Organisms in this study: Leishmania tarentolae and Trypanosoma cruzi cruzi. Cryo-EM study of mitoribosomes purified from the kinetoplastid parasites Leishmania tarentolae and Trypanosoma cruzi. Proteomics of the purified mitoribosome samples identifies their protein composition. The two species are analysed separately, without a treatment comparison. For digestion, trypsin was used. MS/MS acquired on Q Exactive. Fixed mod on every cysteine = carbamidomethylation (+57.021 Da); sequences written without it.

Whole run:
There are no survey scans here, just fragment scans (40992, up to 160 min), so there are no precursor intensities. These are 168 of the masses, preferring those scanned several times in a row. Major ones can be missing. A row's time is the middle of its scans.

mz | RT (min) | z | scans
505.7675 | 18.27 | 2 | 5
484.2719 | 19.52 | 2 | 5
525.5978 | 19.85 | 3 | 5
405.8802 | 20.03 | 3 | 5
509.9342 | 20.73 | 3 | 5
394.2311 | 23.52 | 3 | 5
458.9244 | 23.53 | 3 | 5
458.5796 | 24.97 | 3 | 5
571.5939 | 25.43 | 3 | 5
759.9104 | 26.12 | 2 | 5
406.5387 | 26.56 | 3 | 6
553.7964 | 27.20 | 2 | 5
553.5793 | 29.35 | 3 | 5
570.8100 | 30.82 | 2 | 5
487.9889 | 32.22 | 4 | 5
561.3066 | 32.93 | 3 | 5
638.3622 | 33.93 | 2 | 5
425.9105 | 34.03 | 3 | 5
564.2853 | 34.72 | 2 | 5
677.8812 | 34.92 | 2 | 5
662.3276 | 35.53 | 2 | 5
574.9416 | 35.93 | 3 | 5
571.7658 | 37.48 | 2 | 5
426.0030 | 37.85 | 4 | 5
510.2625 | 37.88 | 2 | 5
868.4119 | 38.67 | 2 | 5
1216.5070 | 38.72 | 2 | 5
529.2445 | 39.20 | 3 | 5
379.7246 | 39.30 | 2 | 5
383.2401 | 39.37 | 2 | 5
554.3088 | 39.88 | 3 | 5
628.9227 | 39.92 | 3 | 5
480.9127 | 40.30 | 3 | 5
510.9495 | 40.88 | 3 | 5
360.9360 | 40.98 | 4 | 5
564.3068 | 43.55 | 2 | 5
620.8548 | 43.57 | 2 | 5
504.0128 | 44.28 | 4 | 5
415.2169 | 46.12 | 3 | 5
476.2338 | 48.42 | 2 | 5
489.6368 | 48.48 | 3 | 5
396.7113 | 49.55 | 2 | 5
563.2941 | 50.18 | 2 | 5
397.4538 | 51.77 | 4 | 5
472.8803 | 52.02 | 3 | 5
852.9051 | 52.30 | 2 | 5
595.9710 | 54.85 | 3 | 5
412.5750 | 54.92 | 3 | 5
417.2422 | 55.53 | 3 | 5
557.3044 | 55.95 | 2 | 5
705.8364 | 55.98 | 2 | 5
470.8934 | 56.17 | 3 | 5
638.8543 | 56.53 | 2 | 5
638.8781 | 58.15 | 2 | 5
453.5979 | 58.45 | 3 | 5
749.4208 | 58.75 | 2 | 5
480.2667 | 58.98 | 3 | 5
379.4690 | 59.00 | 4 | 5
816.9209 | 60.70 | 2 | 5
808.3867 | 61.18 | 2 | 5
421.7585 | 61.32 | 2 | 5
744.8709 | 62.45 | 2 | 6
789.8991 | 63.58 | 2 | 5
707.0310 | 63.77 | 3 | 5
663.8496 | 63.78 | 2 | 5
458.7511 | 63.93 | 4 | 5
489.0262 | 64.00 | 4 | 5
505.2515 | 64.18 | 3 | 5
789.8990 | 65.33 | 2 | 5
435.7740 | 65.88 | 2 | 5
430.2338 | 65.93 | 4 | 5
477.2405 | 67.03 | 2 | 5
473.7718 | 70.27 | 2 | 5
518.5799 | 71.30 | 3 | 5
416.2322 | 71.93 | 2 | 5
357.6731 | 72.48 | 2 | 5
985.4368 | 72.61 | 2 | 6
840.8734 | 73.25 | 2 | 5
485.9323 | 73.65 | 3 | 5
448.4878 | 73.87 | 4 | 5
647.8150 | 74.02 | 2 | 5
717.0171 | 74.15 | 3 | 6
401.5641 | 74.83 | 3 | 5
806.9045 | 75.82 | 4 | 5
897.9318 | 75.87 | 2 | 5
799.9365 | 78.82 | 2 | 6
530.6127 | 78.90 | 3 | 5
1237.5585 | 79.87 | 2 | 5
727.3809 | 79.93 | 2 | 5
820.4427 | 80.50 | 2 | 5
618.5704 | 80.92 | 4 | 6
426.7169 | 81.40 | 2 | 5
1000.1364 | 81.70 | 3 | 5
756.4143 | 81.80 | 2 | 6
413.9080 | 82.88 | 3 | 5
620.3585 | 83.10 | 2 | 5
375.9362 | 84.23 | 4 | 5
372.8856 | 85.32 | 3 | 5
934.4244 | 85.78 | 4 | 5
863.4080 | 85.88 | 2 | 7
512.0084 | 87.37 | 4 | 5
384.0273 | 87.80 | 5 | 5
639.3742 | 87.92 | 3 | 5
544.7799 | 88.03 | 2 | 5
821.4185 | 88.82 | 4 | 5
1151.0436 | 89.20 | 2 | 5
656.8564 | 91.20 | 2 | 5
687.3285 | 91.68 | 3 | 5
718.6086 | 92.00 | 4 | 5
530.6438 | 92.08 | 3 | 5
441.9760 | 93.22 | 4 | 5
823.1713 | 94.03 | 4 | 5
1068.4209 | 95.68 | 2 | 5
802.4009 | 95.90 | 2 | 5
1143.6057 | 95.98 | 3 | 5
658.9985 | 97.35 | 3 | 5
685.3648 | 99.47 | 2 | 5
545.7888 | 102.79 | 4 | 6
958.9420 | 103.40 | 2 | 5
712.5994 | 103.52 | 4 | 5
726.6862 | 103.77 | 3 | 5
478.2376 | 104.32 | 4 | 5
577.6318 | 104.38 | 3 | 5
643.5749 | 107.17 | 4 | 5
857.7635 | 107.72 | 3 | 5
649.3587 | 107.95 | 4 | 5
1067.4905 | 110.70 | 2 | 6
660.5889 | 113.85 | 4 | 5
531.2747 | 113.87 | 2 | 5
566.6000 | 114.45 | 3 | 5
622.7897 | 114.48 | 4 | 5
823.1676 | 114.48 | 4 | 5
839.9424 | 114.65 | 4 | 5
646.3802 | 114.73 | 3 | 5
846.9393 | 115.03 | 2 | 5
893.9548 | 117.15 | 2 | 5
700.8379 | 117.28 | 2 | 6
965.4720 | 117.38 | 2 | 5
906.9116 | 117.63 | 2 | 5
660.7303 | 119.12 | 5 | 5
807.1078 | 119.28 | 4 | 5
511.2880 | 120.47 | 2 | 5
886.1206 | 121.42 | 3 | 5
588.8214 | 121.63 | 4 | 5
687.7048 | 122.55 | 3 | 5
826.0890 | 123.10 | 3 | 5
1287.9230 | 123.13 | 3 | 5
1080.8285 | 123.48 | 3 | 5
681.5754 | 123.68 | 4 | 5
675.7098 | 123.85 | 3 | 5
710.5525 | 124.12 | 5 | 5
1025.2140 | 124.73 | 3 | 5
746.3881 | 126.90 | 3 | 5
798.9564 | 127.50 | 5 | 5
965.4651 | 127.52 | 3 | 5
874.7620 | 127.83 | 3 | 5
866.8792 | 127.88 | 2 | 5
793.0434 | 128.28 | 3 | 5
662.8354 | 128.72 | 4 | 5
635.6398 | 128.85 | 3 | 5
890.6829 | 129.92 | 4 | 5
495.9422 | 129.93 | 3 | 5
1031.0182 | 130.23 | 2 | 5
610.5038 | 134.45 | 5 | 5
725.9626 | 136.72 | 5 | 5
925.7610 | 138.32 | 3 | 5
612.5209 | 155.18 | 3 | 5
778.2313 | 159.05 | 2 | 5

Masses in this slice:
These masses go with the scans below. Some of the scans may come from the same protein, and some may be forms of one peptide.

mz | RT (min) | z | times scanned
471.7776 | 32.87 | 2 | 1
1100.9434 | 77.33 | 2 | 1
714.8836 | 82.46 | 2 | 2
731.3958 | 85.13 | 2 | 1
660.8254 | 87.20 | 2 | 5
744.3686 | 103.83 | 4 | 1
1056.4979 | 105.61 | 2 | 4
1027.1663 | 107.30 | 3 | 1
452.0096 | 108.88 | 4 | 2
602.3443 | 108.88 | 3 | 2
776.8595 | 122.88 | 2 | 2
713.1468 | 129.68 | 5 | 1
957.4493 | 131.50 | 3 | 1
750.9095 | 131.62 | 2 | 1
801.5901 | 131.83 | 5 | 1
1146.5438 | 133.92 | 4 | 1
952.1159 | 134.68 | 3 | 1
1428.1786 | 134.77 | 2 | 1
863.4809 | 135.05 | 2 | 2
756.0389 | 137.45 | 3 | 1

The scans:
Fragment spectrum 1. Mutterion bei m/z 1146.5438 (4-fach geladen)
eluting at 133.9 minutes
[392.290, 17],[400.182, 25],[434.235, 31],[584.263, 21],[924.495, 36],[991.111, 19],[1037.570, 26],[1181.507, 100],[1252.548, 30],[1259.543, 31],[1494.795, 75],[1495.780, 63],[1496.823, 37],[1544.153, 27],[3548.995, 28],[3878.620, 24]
Fragment matches: 400.182: b4; 434.235: y4; 924.495: b8; 1037.570: b9; 1181.507: y10; 1252.548: y11; 1494.795: b13
Possible sequences:
  VNDAKPLWLQTEVPPPYEGTFQEWCAASLAPSCCKDTASR with an M+3 precursor, probability 0.60
  anything else, probability 0.40

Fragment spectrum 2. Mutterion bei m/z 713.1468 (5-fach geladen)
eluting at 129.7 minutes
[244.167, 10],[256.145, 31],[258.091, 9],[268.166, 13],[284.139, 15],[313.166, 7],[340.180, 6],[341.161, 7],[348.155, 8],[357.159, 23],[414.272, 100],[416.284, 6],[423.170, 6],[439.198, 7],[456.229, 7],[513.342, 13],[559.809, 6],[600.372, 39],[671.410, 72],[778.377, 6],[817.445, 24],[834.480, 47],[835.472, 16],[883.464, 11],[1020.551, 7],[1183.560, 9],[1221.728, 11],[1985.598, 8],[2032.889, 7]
Fragment matches: -
Possible sequences: unidentified

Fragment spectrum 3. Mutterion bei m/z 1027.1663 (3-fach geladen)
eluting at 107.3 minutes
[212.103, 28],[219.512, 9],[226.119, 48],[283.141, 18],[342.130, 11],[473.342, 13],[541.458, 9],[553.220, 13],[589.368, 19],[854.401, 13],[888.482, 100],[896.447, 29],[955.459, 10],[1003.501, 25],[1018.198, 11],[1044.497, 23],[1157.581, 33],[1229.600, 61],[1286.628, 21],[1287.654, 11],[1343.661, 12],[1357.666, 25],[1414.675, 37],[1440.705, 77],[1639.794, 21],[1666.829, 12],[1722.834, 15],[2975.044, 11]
Fragment matches: 212.103: int PN; 226.119: int PQ; 283.141: int GPQ; 342.130: int PED; 589.368: y5; 854.401: b9-H2O; 888.482: y8; 955.459: b10-H2O; 1003.501: y9; 1044.497: b11; 1157.581: b12; 1229.600: y11; 1286.628: b13; 1343.661: y12; 1357.666: b14; 1414.675: b15; 1440.705: y13; 1639.794: b17; 1722.834: y16
Possible sequences:
  HTSTASSTVTAIEAGPQPNPEDPSDSLLTR, probability 0.90

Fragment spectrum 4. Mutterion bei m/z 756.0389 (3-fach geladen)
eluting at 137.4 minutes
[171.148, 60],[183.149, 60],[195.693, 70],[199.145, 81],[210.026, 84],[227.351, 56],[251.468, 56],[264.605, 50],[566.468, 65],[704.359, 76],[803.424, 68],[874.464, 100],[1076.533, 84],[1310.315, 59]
Fragment matches: 171.148: a2; 199.145: b2; 704.359: y6; 803.424: y7; 874.464: y8; 1076.533: y10
Possible sequences:
  VVNDYGQDVSLAMAVEEVATR, probability 0.90

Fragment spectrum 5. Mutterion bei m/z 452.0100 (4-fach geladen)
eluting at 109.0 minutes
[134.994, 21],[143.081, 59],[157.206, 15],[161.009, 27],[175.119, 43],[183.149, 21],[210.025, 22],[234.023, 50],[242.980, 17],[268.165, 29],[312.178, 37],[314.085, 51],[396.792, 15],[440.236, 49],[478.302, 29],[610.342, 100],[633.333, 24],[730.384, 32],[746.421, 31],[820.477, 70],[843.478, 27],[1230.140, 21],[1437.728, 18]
Fragment matches: 143.081: b2; 175.119: y1; 268.165: int PGL; 312.178: y2; 440.236: y3; 478.302: int PPGLL; 610.342: y5; 633.333: int PGLLHD; 820.477: y7
Possible sequences:
  AAPPGLLHDLPLGLQHR, probability 0.90

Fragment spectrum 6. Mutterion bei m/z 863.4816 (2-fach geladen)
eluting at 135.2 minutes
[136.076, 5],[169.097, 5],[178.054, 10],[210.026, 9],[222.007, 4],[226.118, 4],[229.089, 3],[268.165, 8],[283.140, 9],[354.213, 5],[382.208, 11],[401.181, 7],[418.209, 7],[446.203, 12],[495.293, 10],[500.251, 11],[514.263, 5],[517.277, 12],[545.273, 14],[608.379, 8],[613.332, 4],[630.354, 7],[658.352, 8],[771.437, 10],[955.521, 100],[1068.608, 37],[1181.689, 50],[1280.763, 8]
Fragment matches: 136.076: Imm-Y; 169.097: int PA; 226.118: int GPA; 268.165: int PAV; 283.140: int GGPA; 418.209: a5; 446.203: b5; 517.277: a6; 545.273: b6; 658.352: b7; 771.437: b8; 955.521: b10; 1068.608: y10; 1181.689: y11; 1280.763: y12
Possible sequences:
  YGGPAVLLPSPESLLGR, probability 0.90

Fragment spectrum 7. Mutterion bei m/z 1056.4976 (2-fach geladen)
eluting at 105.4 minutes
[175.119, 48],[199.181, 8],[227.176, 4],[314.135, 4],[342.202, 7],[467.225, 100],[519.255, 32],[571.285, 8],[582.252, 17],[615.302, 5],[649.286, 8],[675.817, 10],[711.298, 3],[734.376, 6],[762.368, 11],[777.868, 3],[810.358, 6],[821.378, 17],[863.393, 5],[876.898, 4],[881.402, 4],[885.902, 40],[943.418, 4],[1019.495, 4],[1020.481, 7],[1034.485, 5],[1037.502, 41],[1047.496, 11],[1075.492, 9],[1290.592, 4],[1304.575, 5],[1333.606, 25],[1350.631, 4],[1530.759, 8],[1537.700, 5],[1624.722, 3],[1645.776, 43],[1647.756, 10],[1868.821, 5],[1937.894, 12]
Fragment matches: 175.119: y1; 199.181: a2; 227.176: b2; 314.135: int PTD; 342.202: b3; 467.225: y3; 582.252: y4; 615.302: b6; 675.817: y11 2+; 711.298: y5; 734.376: a7; 762.368: b7; 777.868: y13 2+; 810.358: y6; 821.378: y14 2+; 876.898: y15-H2O 2+; 885.902: y15 2+; 943.418: y16 2+; 1019.495: y8-H2O; 1020.481: y8-NH3; 1037.502: y8; 1047.496: prec-H2O 2+; 1075.492: b10; 1333.606: y11-NH3; 1350.631: y11; 1530.759: b14; 1537.700: y13-NH3; 1624.722: y14-NH3; 1645.776: b15; 1868.821: y16-NH3; 1937.894: b17
Possible sequences:
  ILDESGFPTDARVEDYER, probability 0.99

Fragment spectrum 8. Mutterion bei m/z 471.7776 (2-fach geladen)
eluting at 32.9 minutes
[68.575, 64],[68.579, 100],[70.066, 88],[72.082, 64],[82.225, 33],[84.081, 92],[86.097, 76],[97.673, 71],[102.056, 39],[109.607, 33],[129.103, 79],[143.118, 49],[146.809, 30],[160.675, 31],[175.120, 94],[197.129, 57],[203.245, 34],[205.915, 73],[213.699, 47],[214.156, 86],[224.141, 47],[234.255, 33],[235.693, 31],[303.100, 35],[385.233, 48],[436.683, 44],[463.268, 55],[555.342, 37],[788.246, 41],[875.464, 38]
Fragment matches: -
Possible sequences: no peptide assigned

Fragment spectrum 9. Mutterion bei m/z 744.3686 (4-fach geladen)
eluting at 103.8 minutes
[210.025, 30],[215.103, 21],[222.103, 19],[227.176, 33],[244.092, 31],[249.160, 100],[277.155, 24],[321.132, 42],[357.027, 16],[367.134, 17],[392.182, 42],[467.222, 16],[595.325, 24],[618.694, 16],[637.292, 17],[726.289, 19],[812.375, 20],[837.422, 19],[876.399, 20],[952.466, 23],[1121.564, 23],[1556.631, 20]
Fragment matches: -
Possible sequences: no reliable match

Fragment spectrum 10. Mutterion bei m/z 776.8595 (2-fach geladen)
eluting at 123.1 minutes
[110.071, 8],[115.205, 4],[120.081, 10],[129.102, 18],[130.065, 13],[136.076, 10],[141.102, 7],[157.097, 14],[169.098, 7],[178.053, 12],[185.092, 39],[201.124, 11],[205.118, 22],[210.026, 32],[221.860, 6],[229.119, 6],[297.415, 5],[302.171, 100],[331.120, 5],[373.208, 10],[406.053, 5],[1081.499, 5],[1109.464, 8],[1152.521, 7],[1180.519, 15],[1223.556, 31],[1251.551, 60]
Fragment matches: 136.076: Imm-Y; 141.102: int AP-CO; 157.097: int PS-CO; 169.098: int AP; 185.092: int PS; 201.124: a2; 205.118: y2; 229.119: b2; 302.171: y3; 373.208: y4; 1109.464: b8; 1152.521: a9; 1180.519: b9; 1223.556: a10; 1251.551: b10
Possible sequences:
  VEDYERWMAAPSV, probability 0.90

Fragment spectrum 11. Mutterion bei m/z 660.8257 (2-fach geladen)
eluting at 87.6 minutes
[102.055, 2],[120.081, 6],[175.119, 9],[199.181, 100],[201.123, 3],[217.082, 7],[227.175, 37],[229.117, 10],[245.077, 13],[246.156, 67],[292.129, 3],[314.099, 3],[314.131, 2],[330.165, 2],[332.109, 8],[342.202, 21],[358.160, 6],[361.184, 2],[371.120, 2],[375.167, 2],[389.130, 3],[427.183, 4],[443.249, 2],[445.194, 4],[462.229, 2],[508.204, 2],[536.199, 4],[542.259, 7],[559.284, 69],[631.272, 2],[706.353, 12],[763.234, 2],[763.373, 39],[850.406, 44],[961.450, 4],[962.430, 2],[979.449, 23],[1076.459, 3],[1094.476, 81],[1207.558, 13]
Relative to scan 7, this peptide measures about 791.34 Da lighter. The peaks in common include scan 7's b2, b3 and y1. Shifted by that mass: that scan's y8 to 246.156 (y2 here), y11 to 559.284 (y5 here).
Fragment matches: 102.055: Imm-E; 120.081: Imm-F; 175.119: y1; 199.181: a2; 201.123: int LD-CO; 217.082: int ES; 227.175: b2; 229.117: int LD; 245.077: int DE; 246.156: y2; 292.129: int SGF; 314.099: int DES-H2O; 332.109: int DES; 342.202: b3; 358.160: int LDE; 361.184: y3; 389.130: int DESG; 445.194: int LDES; 462.229: y4; 542.259: y5-NH3; 559.284: y5; 706.353: y6; 763.373: y7; 850.406: y8; 962.430: y9-NH3; 979.449: y9; 1076.459: y10-H2O; 1094.476: y10; 1207.558: y11
Possible sequences:
  ILDESGFPTDAR, probability 0.99

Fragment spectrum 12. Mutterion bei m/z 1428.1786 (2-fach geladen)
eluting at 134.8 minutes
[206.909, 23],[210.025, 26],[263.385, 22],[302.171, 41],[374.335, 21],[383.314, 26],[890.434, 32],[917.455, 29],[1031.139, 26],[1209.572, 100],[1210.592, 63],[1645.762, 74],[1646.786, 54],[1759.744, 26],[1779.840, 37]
Fragment matches: 302.171: y3; 890.434: y15 2+; 917.455: y8; 1209.572: y10; 1645.762: b15; 1779.840: y15
Possible sequences:
  ILDESGFPTDARVEDYERWMAAPSV with an M+1 precursor, probability 0.60
  anything else, probability 0.40

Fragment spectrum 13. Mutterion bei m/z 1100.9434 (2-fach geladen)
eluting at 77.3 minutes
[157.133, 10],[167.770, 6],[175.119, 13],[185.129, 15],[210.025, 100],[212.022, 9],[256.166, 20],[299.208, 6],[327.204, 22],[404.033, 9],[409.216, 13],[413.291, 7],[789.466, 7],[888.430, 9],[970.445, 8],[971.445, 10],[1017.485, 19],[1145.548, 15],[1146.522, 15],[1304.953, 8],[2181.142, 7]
Fragment matches: -
Possible sequences: no reliable match

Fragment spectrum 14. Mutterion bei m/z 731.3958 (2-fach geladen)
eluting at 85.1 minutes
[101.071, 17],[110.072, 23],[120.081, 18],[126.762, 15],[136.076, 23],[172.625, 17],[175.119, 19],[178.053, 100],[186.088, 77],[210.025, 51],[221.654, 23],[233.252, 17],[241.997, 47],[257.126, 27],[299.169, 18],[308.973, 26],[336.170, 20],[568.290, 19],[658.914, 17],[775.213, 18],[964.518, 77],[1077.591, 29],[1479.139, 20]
Fragment matches: 101.071: Imm-Q; 136.076: Imm-Y; 175.119: y1; 186.088: b2; 257.126: b3; 299.169: int QLG; 964.518: y8; 1077.591: y9
Possible sequences:
  NAAQLGLVQQTYR, probability 0.90

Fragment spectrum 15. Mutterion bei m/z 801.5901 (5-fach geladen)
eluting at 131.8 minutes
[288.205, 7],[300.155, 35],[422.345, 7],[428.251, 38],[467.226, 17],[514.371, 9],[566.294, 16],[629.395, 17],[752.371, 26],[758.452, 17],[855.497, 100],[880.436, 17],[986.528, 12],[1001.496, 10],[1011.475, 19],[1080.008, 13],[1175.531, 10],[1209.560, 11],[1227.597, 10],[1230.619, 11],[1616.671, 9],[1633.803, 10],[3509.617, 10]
Fragment matches: -
Possible sequences: no confident match
A peptide near this m/z would explain some peaks: EISDTLRGEPGAYMQWVYER, charge 3, m/z 800.71; its peaks: 467.226: y3; 566.294: y4; 752.371: y5; 880.436: y6; 1001.496: b9; 1011.475: y7

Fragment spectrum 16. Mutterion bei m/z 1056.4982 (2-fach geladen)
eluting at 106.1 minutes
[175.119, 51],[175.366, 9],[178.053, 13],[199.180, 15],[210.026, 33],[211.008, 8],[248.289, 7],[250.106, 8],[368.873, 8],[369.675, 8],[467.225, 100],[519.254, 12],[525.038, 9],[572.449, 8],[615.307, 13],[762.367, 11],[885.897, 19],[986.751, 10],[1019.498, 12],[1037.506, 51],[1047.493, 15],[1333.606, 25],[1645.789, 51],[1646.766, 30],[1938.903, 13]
Same precursor as scan 7. Shared peaks include scan 7's b6, b7, b15, y1, y3, y8 and y15 2+.
Fragment matches: 175.119: y1; 199.180: a2; 467.225: y3; 615.307: b6; 762.367: b7; 885.897: y15 2+; 1019.498: y8-H2O; 1037.506: y8; 1047.493: prec-H2O 2+; 1333.606: y11-NH3; 1645.789: b15
Possible sequences:
  ILDESGFPTDARVEDYER, probability 0.90

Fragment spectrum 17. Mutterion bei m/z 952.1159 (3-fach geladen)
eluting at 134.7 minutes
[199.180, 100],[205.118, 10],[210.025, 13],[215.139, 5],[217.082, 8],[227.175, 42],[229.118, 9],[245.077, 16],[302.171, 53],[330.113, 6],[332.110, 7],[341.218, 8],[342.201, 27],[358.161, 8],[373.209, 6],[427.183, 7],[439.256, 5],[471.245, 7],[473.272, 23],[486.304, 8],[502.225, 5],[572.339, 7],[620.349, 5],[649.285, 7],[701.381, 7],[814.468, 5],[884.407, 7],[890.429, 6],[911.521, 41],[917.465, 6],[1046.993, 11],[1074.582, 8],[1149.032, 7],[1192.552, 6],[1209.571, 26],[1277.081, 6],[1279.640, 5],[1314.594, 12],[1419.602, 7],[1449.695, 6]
Relative to scan 7, this peptide measures about 742.35 Da heavier. Shared peaks include that scan's b2 and b3. Shifted by that mass, divided by the ion's charge: that scan's y1 to 917.465 (y8 here), y3 to 1209.571 (y10 here), y11 2+ to 1046.993 (y18 2+ here), y13 2+ to 1149.032 (y20 2+ here), y14 2+ to 1192.552 (y21 2+ here).
Fragment matches: 199.180: a2; 205.118: y2; 217.082: int ES; 227.175: b2; 229.118: int LD; 245.077: int DE; 302.171: y3; 332.110: int DES; 342.201: b3; 358.161: int LDE; 373.209: y4; 471.245: b4; 890.429: y15 2+; 917.465: y8; 1046.993: y18 2+; 1149.032: y20 2+; 1192.552: y21 2+; 1209.571: y10; 1277.081: b22 2+; 1314.594: y23 2+
Possible sequences:
  ILDESGFPTDARVEDYERWMAAPSV, probability 0.90

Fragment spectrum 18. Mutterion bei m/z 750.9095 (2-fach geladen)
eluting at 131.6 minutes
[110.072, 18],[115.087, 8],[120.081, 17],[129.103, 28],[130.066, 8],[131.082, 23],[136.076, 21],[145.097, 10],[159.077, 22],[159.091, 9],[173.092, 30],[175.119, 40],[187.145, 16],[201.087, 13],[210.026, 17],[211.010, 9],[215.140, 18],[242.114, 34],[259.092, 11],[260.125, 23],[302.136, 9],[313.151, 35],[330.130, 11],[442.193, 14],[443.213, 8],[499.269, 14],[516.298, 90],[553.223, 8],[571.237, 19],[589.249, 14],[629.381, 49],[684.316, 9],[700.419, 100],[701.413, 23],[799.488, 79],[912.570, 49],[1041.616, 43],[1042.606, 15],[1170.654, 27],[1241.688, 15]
Fragment matches: 131.082: a2; 145.097: int AT-CO; 159.077: b2; 173.092: int AT; 175.119: y1; 201.087: int AE; 242.114: b3-H2O; 259.092: int EE; 260.125: b3; 302.136: int TAE; 313.151: b4-H2O; 330.130: int AEE; 442.193: b5-H2O; 443.213: int AEEL; 499.269: y4-NH3; 516.298: y4; 571.237: b6-H2O; 589.249: b6; 629.381: y5; 684.316: b7-H2O; 700.419: y6; 799.488: y7; 912.570: y8; 1041.616: y9; 1170.654: y10; 1241.688: y11
Possible sequences:
  SATAEELVALPLMR, probability 0.99

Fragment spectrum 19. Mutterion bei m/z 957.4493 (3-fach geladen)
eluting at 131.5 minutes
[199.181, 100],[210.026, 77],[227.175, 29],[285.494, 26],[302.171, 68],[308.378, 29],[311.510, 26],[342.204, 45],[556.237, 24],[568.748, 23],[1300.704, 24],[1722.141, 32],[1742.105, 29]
Against scan 17, this peptide measures about 16.00 Da heavier. Shared peaks include that scan's b2, b3 and y3.
Fragment matches: 199.181: a2; 227.175: b2; 302.171: y3; 342.204: b3
Possible sequences:
  ILDESGFPTDARVEDYERWM[Oxidation]AAPSV, probability 0.60
  anything else, probability 0.40

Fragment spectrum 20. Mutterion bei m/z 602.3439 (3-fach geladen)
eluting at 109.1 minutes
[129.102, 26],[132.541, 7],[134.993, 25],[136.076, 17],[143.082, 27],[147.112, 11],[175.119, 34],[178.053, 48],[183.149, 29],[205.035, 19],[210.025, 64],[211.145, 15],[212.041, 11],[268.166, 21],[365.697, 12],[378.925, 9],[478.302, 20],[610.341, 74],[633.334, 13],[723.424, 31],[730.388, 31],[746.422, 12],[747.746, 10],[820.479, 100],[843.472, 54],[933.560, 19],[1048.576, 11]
Same neutral mass as scan 5, at another charge and at about the same time. The peaks in common include that scan's b2, y1, y5 and y7.
Fragment matches: 143.082: b2; 175.119: y1; 268.166: int PGL; 478.302: int PPGLL; 610.341: y5; 633.334: int PGLLHD; 723.424: y6; 820.479: y7; 933.560: y8; 1048.576: y9
Possible sequences:
  AAPPGLLHDLPLGLQHR, probability 0.90

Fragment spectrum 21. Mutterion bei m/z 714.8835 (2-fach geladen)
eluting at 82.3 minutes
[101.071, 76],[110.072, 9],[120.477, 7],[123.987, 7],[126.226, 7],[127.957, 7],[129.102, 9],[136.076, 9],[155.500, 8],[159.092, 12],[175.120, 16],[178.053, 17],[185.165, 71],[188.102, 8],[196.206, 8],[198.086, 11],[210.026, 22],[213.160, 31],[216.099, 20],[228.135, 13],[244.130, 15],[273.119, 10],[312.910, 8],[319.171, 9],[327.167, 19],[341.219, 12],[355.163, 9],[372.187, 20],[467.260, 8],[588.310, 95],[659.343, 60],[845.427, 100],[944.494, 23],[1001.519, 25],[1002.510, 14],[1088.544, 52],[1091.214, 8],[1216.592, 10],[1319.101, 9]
Fragment matches: 101.071: Imm-Q; 159.092: Imm-W; 175.120: y1; 185.165: a2; 188.102: int QS-CO; 198.086: int QS-H2O; 213.160: b2; 216.099: int QS; 228.135: int VQ; 244.130: int SGV; 273.119: int QSG; 319.171: y3; 341.219: b3; 372.187: int VQSG; 467.260: b5-H2O; 588.310: y6; 659.343: y7; 845.427: y8; 944.494: y9; 1001.519: y10; 1088.544: y11; 1216.592: y12
Possible sequences:
  LVQSGVWAPTASGR, probability 0.99

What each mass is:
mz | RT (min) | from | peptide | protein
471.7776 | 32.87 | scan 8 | unassigned | -
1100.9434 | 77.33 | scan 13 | unassigned | -
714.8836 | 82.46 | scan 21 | LVQSGVWAPTASGR | CCHC-type domain-containing protein (A0A640KSM6)
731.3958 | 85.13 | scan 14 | NAAQLGLVQQTYR | CCHC-type domain-containing protein (A0A640KSM6)
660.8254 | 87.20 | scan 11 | ILDESGFPTDAR | Mitochondrial RNA binding complex 1 subunit (A0A640KWS6)
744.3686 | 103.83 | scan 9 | unassigned | -
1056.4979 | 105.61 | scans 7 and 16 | ILDESGFPTDARVEDYER | Mitochondrial RNA binding complex 1 subunit (A0A640KWS6)
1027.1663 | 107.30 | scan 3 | HTSTASSTVTAIEAGPQPNPEDPSDSLLTR | CCHC-type domain-containing protein (A0A640KSM6)
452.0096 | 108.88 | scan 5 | AAPPGLLHDLPLGLQHR | CCHC-type domain-containing protein (A0A640KSM6)
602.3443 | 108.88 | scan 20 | AAPPGLLHDLPLGLQHR | CCHC-type domain-containing protein (A0A640KSM6)
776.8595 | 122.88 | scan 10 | VEDYERWMAAPSV | Mitochondrial RNA binding complex 1 subunit (A0A640KWS6)
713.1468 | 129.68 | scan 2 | unassigned | -
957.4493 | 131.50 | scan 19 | ILDESGFPTDARVEDYERWM[Oxidation]AAPSV (uncertain) | Mitochondrial RNA binding complex 1 subunit (A0A640KWS6), if the peptide is right
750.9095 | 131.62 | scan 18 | SATAEELVALPLMR | CCHC-type domain-containing protein (A0A640KSM6)
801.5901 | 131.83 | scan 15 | unassigned | -
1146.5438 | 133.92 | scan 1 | VNDAKPLWLQTEVPPPYEGTFQEWCAASLAPSCCKDTASR with an M+3 precursor (uncertain) | CCHC-type domain-containing protein (A0A640KSM6), if the peptide is right
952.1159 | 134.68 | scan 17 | ILDESGFPTDARVEDYERWMAAPSV | Mitochondrial RNA binding complex 1 subunit (A0A640KWS6)
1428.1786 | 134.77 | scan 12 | ILDESGFPTDARVEDYERWMAAPSV with an M+1 precursor (uncertain) | Mitochondrial RNA binding complex 1 subunit (A0A640KWS6), if the peptide is right
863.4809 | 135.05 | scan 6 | YGGPAVLLPSPESLLGR | CCHC-type domain-containing protein (A0A640KSM6)
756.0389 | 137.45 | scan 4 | VVNDYGQDVSLAMAVEEVATR | CCHC-type domain-containing protein (A0A640KSM6)

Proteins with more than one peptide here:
- Scans 3, 4, 5, 6, 14, 18, 20 and 21: 7 peptides of CCHC-type domain-containing protein (LtaPh_3328900, A0A640KSM6). These scans cover residues 69-82, 126-155, 215-227, 491-511, 514-530, 533-546 and 816-832 of its 1224 residues. Scan 1 may belong here too.
- Scans 7, 10, 11, 16 and 17: 4 peptides of Mitochondrial RNA binding complex 1 subunit (LtaPh_3327400, A0A640KWS6). These scans cover residues 821-845 of its 845 residues. Scans 12 and 19 may belong here too.